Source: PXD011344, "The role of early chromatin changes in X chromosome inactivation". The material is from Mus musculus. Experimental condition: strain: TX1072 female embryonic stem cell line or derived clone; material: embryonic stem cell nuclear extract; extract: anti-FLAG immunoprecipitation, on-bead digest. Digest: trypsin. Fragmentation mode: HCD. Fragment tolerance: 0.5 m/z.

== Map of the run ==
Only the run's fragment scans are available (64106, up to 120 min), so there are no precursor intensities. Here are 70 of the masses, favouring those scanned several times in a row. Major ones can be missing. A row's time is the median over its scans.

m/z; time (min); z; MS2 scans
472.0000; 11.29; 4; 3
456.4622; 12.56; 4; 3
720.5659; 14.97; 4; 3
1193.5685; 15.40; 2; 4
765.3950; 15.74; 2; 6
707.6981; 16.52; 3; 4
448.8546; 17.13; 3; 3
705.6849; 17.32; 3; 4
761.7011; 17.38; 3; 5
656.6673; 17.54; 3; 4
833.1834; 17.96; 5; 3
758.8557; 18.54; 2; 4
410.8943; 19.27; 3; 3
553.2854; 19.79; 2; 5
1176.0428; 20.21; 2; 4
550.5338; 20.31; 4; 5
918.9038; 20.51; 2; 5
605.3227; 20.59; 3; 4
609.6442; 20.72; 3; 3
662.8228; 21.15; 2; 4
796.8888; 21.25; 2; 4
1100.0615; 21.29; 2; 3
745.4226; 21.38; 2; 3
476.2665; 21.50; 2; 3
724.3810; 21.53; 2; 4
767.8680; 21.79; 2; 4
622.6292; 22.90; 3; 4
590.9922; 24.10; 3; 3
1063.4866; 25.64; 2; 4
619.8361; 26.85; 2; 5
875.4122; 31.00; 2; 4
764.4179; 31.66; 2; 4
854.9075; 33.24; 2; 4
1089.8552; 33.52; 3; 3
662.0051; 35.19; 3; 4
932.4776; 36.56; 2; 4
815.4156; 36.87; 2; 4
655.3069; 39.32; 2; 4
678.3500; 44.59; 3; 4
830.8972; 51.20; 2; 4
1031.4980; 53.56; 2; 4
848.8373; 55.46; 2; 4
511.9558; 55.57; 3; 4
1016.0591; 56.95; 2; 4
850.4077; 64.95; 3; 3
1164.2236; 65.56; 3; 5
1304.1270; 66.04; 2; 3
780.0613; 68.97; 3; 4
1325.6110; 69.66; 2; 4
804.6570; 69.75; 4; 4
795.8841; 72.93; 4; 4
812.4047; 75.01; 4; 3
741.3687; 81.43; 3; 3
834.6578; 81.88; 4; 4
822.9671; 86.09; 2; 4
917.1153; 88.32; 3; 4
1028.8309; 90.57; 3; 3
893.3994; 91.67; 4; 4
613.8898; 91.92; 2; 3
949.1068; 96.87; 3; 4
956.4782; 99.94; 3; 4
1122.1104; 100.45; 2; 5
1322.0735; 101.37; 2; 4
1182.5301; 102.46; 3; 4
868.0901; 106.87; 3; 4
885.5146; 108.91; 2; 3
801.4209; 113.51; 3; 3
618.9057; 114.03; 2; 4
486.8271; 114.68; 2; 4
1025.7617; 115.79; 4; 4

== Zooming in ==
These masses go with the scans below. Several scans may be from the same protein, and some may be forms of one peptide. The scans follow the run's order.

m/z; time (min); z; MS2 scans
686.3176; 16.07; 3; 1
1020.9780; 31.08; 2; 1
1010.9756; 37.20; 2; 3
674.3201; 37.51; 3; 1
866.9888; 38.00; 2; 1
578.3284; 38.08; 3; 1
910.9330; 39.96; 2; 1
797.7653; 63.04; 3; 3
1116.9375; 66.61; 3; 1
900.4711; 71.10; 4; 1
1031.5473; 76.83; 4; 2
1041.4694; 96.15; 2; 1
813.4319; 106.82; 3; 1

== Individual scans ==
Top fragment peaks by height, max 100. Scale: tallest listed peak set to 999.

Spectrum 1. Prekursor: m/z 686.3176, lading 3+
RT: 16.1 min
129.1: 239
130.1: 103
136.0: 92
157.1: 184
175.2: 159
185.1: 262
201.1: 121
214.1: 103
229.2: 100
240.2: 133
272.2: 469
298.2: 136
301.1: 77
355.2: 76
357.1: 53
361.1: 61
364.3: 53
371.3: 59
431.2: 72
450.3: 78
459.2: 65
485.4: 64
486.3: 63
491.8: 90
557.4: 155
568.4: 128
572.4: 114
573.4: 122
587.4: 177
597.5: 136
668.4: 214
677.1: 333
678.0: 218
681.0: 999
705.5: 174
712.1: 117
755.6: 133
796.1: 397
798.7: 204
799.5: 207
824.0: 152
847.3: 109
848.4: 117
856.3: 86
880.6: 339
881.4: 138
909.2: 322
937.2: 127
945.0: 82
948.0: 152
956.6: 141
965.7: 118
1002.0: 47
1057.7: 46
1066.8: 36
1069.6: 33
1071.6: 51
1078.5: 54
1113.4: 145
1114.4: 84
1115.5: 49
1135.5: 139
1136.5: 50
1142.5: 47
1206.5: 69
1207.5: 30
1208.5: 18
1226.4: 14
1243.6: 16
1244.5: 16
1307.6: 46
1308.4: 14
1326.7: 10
Candidate: ALIYSTTTAGSQM(+15.99)EHSGMR
Conf.: 99%
Identified fragments: 136.0 imm. Y | 157.1 a(2) or y(1)-H2O | 175.2 y(1) | 185.1 b(2) | 298.2 b(3) | 450.3 y(4) | 568.4 y(10) 2+ | 587.4 y(5) | 755.6 y(14) 2+ | 798.7 y(15) 2+ | 848.4 b(16) 2+ | 880.6 y(16) 2+ | 937.2 y(17) 2+ | 1066.8 b(11) | 1078.5 y(9) | 1135.5 y(10) | 1136.5 y(10) iso1 | 1206.5 y(11) | 1207.5 y(11) iso1 | 1307.6 y(12) | 1308.4 y(12) iso1

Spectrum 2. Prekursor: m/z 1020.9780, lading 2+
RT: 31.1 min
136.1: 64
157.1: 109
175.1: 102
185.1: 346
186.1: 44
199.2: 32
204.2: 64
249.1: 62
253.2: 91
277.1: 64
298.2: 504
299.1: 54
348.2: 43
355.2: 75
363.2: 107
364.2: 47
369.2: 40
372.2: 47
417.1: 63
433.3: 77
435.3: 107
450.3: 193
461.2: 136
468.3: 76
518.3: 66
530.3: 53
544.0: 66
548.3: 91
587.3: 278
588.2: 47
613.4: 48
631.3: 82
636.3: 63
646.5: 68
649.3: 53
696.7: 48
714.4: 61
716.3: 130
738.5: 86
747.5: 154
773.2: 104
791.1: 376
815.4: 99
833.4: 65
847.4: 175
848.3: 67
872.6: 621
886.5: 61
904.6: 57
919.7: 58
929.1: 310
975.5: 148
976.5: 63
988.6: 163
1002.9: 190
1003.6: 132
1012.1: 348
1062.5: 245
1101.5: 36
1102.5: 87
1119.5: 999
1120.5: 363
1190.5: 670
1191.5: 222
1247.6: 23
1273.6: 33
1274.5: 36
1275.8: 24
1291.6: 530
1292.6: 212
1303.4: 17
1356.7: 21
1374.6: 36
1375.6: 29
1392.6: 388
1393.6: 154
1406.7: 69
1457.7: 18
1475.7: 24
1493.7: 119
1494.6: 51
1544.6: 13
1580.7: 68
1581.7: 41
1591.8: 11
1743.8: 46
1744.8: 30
Against scan 1, the neutral mass is about 15.99 Da lighter. The peaks in common include that scan's b(2), b(3), y(1), y(4) and y(5). Shifted by that mass, divided by the ion's charge: that scan's y(9) to 1062.5, y(10) to 1119.5, y(11) to 1190.5, y(12) to 1291.6, y(14) 2+ to 747.5.
Candidate: ALIYSTTTAGSQMEHSGMR
Conf.: 99%
Identified fragments: 136.1 imm. Y | 157.1 a(2) or y(1)-H2O | 175.1 y(1) | 185.1 b(2) | 298.2 b(3) | 363.2 y(3) | 450.3 y(4) | 461.2 b(4) | 530.3 b(5)-H2O | 548.3 b(5) | 587.3 y(5) | 588.2 y(5) iso1 | 631.3 b(6)-H2O | 646.5 y(12) 2+ | 649.3 b(6) | 716.3 y(6) | 738.5 y(14)-H2O 2+ | 747.5 y(14) 2+ | 791.1 y(15) 2+ | 833.4 b(8)-H2O | 847.4 y(7) | 848.3 y(7) iso1 | 872.6 y(16) 2+ | 904.6 b(9)-H2O | 929.1 y(17) 2+ | 975.5 y(8) | 976.5 y(8) iso1 | 1012.1 prec-H2O 2+ | 1062.5 y(9) | 1101.5 y(10)-H2O | 1102.5 y(10)-NH3 | 1119.5 y(10) | 1120.5 y(10) iso1 | 1190.5 y(11) | 1191.5 y(11) iso1 | 1273.6 y(12)-H2O | 1274.5 y(12)-NH3 | 1291.6 y(12) | 1292.6 y(12) iso1 | 1374.6 y(13)-H2O | 1392.6 y(13) | 1393.6 y(13) iso1 | 1475.7 y(14)-H2O | 1493.7 y(14) | 1494.6 y(14) iso1 | 1580.7 y(15) | 1581.7 y(15) iso1 | 1591.8 b(15) | 1743.8 y(16) | 1744.8 y(16) iso1

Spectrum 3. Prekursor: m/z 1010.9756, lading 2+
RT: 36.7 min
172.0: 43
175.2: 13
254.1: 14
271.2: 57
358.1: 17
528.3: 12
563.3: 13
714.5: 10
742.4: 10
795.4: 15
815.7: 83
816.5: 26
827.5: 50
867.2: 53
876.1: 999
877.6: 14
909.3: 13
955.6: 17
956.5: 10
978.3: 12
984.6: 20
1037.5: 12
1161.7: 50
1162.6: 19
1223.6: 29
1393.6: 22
Candidate: NGVPPYGLGEQNGTNGYQR
Conf.: 99%
Identified fragments: 172.0 b(2) | 175.2 y(1) | 254.1 b(3)-NH3 | 271.2 b(3) | 795.4 y(7) | 867.2 y(16)-H2O 2+ | 876.1 y(16) 2+ | 1223.6 y(11) | 1393.6 y(13)

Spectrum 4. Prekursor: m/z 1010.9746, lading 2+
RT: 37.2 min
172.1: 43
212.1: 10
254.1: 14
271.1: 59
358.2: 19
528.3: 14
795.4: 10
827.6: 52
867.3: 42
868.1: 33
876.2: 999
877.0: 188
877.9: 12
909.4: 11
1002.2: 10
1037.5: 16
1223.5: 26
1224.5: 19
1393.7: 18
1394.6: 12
Same precursor as scan 3. Shared peaks include that scan's b(2), b(3), y(7), y(11) and y(16) 2+.
Candidate: NGVPPYGLGEQNGTNGYQR
Conf.: 90%
Identified fragments: 172.1 b(2) | 254.1 b(3)-NH3 | 271.1 b(3) | 795.4 y(7) | 827.6 y(15) 2+ | 876.2 y(16) 2+ | 909.4 y(8) | 1037.5 y(9) | 1223.5 y(11) | 1224.5 y(11) iso1

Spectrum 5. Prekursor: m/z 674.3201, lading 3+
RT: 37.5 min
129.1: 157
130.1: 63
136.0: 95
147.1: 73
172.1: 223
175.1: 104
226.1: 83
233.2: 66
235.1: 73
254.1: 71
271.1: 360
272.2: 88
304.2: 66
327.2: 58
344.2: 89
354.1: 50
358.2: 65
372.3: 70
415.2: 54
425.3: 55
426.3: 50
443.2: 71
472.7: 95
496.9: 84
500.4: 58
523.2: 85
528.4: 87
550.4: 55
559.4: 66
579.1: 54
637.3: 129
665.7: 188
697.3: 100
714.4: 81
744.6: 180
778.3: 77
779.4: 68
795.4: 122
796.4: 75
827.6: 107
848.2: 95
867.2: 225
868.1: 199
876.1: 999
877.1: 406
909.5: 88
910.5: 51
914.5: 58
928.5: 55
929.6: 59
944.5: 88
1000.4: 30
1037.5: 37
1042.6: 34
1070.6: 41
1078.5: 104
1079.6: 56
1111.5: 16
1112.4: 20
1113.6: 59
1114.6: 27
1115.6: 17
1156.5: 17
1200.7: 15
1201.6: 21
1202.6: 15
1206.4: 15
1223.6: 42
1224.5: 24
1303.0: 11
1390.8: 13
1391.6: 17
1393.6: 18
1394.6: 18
The same neutral mass as scan 3, at another charge. Recurring here: scan 3's b(2), b(3), y(1), y(7), y(11), y(13) and y(16) 2+.
Candidate: NGVPPYGLGEQNGTNGYQR
Conf.: 99%
Identified fragments: 136.0 imm. Y | 172.1 b(2) | 175.1 y(1) | 254.1 b(3)-NH3 | 271.1 b(3) | 523.2 y(4) | 637.3 y(5) | 697.3 y(13) 2+ | 795.4 y(7) | 796.4 y(7) iso1 | 827.6 y(15) 2+ | 876.1 y(16) 2+ | 909.5 y(8) | 910.5 y(8) iso1 | 1037.5 y(9) | 1112.4 b(11) | 1223.6 y(11) | 1224.5 y(11) iso1 | 1393.6 y(13) | 1394.6 y(13) iso1

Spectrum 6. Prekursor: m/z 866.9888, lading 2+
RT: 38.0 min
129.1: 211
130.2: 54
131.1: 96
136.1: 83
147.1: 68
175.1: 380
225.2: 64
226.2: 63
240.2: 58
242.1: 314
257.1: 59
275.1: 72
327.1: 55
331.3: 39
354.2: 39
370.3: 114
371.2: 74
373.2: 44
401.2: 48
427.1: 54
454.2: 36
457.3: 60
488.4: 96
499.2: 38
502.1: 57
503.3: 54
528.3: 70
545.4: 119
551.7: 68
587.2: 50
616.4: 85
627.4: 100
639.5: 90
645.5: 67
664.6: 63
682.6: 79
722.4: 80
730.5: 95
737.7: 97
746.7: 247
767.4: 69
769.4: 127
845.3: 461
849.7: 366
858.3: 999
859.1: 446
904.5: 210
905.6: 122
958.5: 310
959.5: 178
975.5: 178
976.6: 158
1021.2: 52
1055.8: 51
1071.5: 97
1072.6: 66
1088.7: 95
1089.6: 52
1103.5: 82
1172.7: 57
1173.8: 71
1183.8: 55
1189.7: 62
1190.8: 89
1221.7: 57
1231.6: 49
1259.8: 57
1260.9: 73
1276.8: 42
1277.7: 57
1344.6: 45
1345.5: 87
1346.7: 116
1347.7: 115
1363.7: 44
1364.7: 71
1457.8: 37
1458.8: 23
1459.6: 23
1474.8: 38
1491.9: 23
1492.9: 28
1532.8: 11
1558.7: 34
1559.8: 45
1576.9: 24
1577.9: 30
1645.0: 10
Candidate: LQQSSTIAPYVTLRR
Conf.: 99%
Identified fragments: 136.1 imm. Y | 175.1 y(1) | 225.2 b(2)-NH3 | 242.1 b(2) | 331.3 y(2) | 370.3 b(3) | 457.3 b(4) | 488.4 y(8) 2+ | 528.3 y(4)-NH3 | 545.4 y(4) | 627.4 b(6)-H2O | 645.5 b(6) | 682.6 y(12) 2+ | 730.5 a(7) | 737.7 y(13)-H2O 2+ | 746.7 y(13) 2+ | 858.3 prec-H2O 2+ | 904.5 y(7) | 905.6 y(7) iso1 | 958.5 y(8)-NH3 | 959.5 y(8)-NH3 iso1 | 975.5 y(8) | 1071.5 b(10)-H2O | 1088.7 y(9) | 1089.6 b(10) | 1172.7 y(10)-NH3 | 1189.7 y(10) | 1259.8 y(11)-NH3 | 1276.8 y(11) | 1346.7 y(12)-NH3 | 1347.7 y(12)-NH3 iso1 | 1474.8 y(13)-NH3 | 1491.9 y(13) | 1558.7 b(14)

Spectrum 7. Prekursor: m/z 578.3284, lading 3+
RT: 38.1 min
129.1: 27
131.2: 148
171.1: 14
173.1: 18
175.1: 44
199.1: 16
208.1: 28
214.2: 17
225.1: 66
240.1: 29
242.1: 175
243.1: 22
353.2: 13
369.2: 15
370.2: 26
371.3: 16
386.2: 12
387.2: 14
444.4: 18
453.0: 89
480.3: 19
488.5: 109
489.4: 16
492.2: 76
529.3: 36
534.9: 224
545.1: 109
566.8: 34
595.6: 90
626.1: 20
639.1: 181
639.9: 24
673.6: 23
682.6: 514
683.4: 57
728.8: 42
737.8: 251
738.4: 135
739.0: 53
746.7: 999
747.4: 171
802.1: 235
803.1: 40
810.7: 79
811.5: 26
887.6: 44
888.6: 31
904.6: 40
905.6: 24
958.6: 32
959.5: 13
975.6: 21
Same neutral mass as scan 6, in a different charge state and at about the same time. Shared peaks include that scan's b(2), b(3), y(1), y(7), y(8), y(8) 2+, y(12) 2+ and y(13) 2+.
Candidate: LQQSSTIAPYVTLRR
Conf.: 99%
Identified fragments: 175.1 y(1) | 225.1 b(2)-NH3 | 242.1 b(2) | 370.2 b(3) | 453.0 y(7) 2+ | 488.5 y(8) 2+ | 534.9 y(14)-H2O 3+ | 595.6 y(10) 2+ | 639.1 y(11) 2+ | 682.6 y(12) 2+ | 737.8 y(13)-H2O 2+ or y(13)-NH3 2+ | 746.7 y(13) 2+ | 810.7 y(14) 2+ | 887.6 y(7)-NH3 | 888.6 y(7)-NH3 iso1 | 904.6 y(7) | 905.6 y(7) iso1 | 958.6 y(8)-NH3 | 959.5 y(8)-NH3 iso1 | 975.6 y(8)

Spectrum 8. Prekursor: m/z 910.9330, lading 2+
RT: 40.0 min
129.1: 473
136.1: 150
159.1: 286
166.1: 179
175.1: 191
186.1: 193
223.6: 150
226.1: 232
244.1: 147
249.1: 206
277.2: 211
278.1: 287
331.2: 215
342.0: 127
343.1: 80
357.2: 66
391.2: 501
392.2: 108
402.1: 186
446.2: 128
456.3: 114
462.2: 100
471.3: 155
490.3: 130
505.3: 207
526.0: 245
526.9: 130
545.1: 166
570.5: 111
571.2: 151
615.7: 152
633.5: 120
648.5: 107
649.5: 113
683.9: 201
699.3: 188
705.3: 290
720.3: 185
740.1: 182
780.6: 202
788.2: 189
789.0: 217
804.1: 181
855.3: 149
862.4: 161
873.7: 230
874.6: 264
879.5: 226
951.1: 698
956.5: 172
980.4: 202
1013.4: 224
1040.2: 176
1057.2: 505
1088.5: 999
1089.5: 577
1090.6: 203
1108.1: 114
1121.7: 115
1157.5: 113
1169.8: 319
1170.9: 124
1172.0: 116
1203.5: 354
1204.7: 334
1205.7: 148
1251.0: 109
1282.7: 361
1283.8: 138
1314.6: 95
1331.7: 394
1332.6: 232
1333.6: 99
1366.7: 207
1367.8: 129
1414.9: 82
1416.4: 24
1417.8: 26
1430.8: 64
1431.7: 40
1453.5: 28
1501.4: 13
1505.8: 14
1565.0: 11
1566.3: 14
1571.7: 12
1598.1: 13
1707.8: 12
Candidate: LYNVQDPETQQNLCR
Conf.: 95%
Identified fragments: 136.1 imm. Y | 175.1 y(1) | 249.1 a(2) | 277.2 b(2) | 278.1 y(2) | 391.2 y(3) or b(3) | 462.2 a(4) | 490.3 b(4) | 505.3 y(4) | 633.5 y(5) | 705.3 a(6) | 862.4 y(7) | 1088.5 y(9) | 1089.5 y(9) iso1 | 1203.5 y(10) | 1204.7 y(10) iso1 | 1314.6 y(11)-NH3 | 1331.7 y(11) | 1332.6 y(11) iso1 | 1707.8 y(14)

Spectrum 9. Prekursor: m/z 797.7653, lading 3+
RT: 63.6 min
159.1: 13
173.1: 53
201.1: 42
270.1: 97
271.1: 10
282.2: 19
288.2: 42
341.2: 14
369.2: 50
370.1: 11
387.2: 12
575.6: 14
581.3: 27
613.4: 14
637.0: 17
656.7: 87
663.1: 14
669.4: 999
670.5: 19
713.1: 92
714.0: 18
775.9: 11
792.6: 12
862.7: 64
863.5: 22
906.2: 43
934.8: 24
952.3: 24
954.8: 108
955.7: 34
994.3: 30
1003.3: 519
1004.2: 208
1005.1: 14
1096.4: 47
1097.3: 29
Candidate: SISVPPSPSDIPPPGPPRPFPPR
Conf.: 90%
Identified fragments: 173.1 a(2) | 201.1 b(2) | 270.1 b(3)-H2O | 288.2 b(3) | 581.3 b(6) | 656.7 y(12) 2+ | 669.4 y(19) 3+ | 713.1 y(13) 2+ | 862.7 y(16) 2+ | 906.2 y(17) 2+ | 954.8 y(18) 2+ | 1003.3 y(19) 2+ | 1096.4 y(21) 2+

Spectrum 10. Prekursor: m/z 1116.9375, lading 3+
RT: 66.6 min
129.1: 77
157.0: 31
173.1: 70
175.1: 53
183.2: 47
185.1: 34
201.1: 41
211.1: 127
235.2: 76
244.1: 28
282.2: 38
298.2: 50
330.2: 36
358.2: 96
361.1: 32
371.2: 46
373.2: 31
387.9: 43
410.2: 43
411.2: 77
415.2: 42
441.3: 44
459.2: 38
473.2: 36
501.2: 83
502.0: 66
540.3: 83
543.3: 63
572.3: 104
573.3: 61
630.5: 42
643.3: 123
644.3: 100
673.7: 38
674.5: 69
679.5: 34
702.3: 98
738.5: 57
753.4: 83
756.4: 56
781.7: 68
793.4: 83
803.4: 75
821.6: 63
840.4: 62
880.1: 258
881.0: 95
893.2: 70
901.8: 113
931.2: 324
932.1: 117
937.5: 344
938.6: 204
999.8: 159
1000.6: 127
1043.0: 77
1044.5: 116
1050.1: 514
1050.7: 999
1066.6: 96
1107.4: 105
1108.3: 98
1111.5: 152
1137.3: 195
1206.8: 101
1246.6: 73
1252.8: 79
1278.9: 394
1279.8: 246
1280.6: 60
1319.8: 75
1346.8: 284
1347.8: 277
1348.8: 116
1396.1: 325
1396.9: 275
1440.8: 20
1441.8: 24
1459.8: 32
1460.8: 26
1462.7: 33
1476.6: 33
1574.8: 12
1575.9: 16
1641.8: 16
Candidate: TVPLFPHPSVPSLSPTESKPALQ(+0.98)PSPPTSPVR
Conf.: 90%
Other candidates: TVPLFPHPSVPSLSPTESKPALQPSPPTSPVR with an M+1 precursor (5%)
Identified fragments, taking the likeliest candidate: 157.0 y(1)-H2O | 173.1 a(2) | 175.1 y(1) | 183.2 b(2)-H2O | 201.1 b(2) | 298.2 b(3) | 371.2 y(3) | 411.2 b(4) | 441.3 y(4)-NH3 | 540.3 b(5)-H2O | 630.5 b(12) 2+ | 674.5 y(13) 2+ | 738.5 y(14) 2+ | 753.4 y(7) | 840.4 y(8) | 931.2 y(27) 3+ or b(27) 3+ | 937.5 y(9) | 938.6 y(9) iso1 | 1050.1 b(20) 2+ | 1066.6 y(10) | 1206.8 b(23) 2+ | 1278.9 y(25) 2+ | 1396.1 y(27) 2+ or b(27) 2+ | 1441.8 b(14)-H2O | 1459.8 b(14) | 1460.8 b(14) iso1

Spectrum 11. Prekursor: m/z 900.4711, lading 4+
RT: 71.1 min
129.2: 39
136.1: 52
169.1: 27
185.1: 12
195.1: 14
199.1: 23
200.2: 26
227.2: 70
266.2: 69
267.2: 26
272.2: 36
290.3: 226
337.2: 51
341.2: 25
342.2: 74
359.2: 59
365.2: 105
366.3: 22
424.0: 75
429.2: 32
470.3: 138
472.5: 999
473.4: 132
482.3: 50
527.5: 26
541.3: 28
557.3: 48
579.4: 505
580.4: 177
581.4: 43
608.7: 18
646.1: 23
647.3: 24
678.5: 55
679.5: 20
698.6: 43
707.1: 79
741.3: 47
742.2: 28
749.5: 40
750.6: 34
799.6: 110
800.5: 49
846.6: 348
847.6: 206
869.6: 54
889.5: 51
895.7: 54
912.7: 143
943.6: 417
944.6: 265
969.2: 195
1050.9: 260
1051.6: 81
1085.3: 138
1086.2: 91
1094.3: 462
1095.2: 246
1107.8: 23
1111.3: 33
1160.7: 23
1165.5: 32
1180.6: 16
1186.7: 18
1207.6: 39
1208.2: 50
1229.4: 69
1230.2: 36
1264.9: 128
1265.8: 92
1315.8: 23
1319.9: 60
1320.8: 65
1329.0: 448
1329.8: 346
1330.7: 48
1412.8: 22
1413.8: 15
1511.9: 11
Candidate: AKPQAEDEAPPRPPLPELYSPEDQPPAVPPLPR
Conf.: 99%
Identified fragments: 136.1 imm. Y | 200.2 b(2) | 272.2 y(2) | 290.3 y(5) 2+ | 424.0 y(8) 2+ | 472.5 y(9) 2+ | 482.3 y(4) | 579.4 y(5) | 580.4 y(5) iso1 | 646.1 b(12) 2+ | 678.5 y(6) | 679.5 y(6) iso1 | 707.1 y(13) 2+ | 749.5 y(7) | 799.6 b(15) 2+ | 846.6 y(8) | 847.6 y(8) iso1 | 869.6 b(8) | 912.7 b(17) 2+ | 943.6 y(9) | 944.6 y(9) iso1 | 969.2 b(18) 2+ | 1050.9 b(19) 2+ | 1085.3 b(20)-H2O 2+ | 1094.3 b(20) 2+ | 1186.7 y(11) | 1264.9 b(23) 2+ | 1315.8 y(12) | 1329.0 b(24) 2+ | 1412.8 y(13) | 1413.8 y(13) iso1

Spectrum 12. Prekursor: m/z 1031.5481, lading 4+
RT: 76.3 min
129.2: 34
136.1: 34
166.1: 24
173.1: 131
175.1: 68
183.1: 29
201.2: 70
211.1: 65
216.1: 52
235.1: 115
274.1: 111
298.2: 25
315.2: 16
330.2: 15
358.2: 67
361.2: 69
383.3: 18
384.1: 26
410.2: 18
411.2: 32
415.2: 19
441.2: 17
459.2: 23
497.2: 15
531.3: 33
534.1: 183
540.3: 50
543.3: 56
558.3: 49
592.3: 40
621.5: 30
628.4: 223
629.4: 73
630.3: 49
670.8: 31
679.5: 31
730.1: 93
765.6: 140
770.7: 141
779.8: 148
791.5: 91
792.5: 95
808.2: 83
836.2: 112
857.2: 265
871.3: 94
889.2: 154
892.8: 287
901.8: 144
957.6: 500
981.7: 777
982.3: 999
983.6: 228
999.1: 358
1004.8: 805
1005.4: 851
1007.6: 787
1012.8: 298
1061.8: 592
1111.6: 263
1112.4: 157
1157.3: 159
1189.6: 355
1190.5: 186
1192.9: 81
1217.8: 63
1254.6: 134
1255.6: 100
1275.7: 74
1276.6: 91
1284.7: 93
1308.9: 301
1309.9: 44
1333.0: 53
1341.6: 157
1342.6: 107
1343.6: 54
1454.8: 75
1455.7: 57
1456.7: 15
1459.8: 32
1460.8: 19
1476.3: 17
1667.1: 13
Candidate: TVPLFPHPSVPSLSPTESKPALQPSPPTS(+79.97)PVRTPLEVR
Conf.: 45%
Other candidates: TVPLFPHPSVPSLSPTESKPALQPS(+79.97)PPTSPVRTPLEVR (40%)
Identified fragments, taking the likeliest candidate: 173.1 a(2) | 175.1 y(1) | 183.1 b(2)-H2O | 201.2 b(2) | 274.1 y(2) | 298.2 b(3) | 411.2 b(4) | 534.1 y(9) 2+ | 540.3 b(5)-H2O | 558.3 b(5) | 779.8 y(21) 3+ | 792.5 b(7) | 857.2 y(15) 2+ | 1012.8 y(19)-H3PO4 2+ | 1061.8 y(19) 2+ | 1111.6 y(31) 3+ | 1157.3 y(32) 3+ | 1189.6 y(33) 3+ | 1254.6 b(24) 2+ | 1333.0 y(24) 2+ | 1341.6 y(37) 3+ | 1459.8 b(14) | 1460.8 b(14) iso1

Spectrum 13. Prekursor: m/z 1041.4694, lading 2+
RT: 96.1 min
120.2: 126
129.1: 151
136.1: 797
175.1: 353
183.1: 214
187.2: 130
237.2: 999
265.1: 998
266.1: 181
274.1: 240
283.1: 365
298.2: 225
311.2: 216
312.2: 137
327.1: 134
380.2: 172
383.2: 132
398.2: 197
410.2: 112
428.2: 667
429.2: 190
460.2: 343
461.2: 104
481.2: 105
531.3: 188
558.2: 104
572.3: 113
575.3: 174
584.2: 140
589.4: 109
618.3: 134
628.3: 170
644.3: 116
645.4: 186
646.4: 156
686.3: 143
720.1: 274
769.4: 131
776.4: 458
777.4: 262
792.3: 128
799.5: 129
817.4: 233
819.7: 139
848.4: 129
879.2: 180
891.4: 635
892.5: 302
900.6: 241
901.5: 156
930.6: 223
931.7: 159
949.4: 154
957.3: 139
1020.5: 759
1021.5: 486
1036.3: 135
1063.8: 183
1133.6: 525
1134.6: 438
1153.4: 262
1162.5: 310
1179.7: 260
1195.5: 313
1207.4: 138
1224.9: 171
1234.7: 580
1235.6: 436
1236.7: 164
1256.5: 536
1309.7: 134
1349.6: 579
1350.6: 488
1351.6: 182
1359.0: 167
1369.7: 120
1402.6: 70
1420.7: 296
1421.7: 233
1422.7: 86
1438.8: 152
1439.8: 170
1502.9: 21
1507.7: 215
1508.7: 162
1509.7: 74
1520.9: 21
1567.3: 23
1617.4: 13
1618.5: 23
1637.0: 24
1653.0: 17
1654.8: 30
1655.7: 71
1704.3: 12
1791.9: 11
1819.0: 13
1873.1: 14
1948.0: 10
Candidate: TYYFSADTLEDMNAWVR
Conf.: 99%
Identified fragments: 136.1 imm. Y | 175.1 y(1) | 237.2 a(2) | 265.1 b(2) | 274.1 y(2) | 410.2 b(3)-H2O | 428.2 b(3) | 429.2 b(3) iso1 | 460.2 y(3) | 461.2 y(3) iso1 | 531.3 y(4) | 558.2 b(4)-NH3 or y(9)-H2O 2+ | 575.3 b(4) | 618.3 y(10) 2+ | 628.3 y(5)-NH3 | 644.3 b(5)-H2O | 645.4 y(5) | 776.4 y(6) | 777.4 y(6) iso1 | 848.4 b(7) | 891.4 y(7) | 892.5 y(7) iso1 | 900.6 y(15)-H2O 2+ | 949.4 b(8) | 1020.5 y(8) | 1021.5 y(8) iso1 | 1133.6 y(9) | 1134.6 y(9) iso1 | 1234.7 y(10) | 1235.6 y(10) iso1 | 1349.6 y(11) | 1350.6 y(11) iso1 | 1402.6 y(12)-H2O | 1420.7 y(12) | 1421.7 y(12) iso1 | 1507.7 y(13) | 1508.7 y(13) iso1 | 1654.8 y(14) | 1791.9 b(15)-NH3

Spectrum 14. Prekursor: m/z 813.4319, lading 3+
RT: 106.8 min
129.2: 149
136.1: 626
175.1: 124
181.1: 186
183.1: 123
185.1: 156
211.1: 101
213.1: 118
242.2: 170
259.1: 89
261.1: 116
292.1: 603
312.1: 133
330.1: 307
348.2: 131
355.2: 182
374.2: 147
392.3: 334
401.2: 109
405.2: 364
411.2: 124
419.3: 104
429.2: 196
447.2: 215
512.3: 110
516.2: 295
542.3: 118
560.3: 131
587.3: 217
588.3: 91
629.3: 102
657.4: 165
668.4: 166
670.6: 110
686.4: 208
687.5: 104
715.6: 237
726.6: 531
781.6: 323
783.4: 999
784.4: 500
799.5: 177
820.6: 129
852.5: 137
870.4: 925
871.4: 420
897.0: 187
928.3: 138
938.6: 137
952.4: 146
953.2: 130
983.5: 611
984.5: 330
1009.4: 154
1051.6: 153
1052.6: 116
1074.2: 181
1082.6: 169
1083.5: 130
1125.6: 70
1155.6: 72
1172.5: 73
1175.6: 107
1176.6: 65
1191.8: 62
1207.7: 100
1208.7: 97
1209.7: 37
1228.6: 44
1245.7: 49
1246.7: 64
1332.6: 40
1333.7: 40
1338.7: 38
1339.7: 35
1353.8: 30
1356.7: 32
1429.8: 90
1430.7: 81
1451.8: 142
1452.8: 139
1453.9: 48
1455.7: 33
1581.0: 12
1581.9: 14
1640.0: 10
Candidate: EEAVLGSIPLPSYVISPVAPEDR
Conf.: 99%
Identified fragments: 136.1 imm. Y | 175.1 y(1) | 259.1 b(2) | 312.1 b(3)-H2O | 330.1 b(3) | 392.3 y(7) 2+ | 401.2 y(3)-H2O or a(4) | 411.2 b(4)-H2O | 419.3 y(3) | 429.2 b(4) | 516.2 y(4) | 542.3 b(5) | 587.3 y(5) | 588.3 y(5) iso1 | 668.4 y(6)-H2O or b(7)-H2O | 686.4 y(6) or b(7) | 715.6 y(13) 2+ | 783.4 y(7) | 784.4 y(7) iso1 | 799.5 b(8) | 820.6 y(15) 2+ | 852.5 y(8)-H2O | 870.4 y(8) | 871.4 y(8) iso1 | 983.5 y(9) | 984.5 y(9) iso1 | 1009.4 b(10) | 1082.6 y(10) | 1083.5 y(10) iso1 | 1155.6 y(22) 2+ | 1175.6 b(12)-H2O | 1176.6 b(12)-H2O iso1 | 1228.6 y(11)-NH3 | 1245.7 y(11) | 1332.6 y(12) | 1333.7 y(12) iso1 | 1338.7 b(13)-H2O | 1339.7 b(13)-H2O iso1 | 1356.7 b(13) | 1429.8 y(13) | 1430.7 y(13) iso1 | 1455.7 b(14) | 1640.0 y(15)

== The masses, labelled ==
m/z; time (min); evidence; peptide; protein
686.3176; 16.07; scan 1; ALIYSTTTAGSQM(+15.99)EHSGMR; Plekha7
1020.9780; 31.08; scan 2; ALIYSTTTAGSQMEHSGMR; Plekha7
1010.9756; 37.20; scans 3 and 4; NGVPPYGLGEQNGTNGYQR; Plekha7
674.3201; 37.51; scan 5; NGVPPYGLGEQNGTNGYQR; Plekha7
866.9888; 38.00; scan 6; LQQSSTIAPYVTLRR; Plekha7
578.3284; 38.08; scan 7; LQQSSTIAPYVTLRR; Plekha7
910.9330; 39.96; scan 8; LYNVQDPETQQNLCR; Apobec3
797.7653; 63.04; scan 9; SISVPPSPSDIPPPGPPRPFPPR; Plekha7
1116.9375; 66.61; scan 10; TVPLFPHPSVPSLSPTESKPALQ(+0.98)PSPPTSPVR; Plekha7
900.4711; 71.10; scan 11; AKPQAEDEAPPRPPLPELYSPEDQPPAVPPLPR; Plekha7
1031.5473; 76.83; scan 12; TVPLFPHPSVPSLSPTESKPALQPSPPTS(+79.97)PVRTPLEVR (site uncertain); Plekha7
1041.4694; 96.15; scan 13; TYYFSADTLEDMNAWVR; Plekha7
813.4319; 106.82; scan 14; EEAVLGSIPLPSYVISPVAPEDR; Plekha7

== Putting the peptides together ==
- Scans 1, 2, 3, 4, 5, 6, 7, 9, 10, 11, 12, 13 and 14: 9 peptides of Pleckstrin homology domain-containing family A member 7 (Plekha7, Q3UIL6). These scans cover residues 201-223, 239-274, 393-411, 560-582, 840-877, 908-940 and 1023-1037 of its 1118 residues.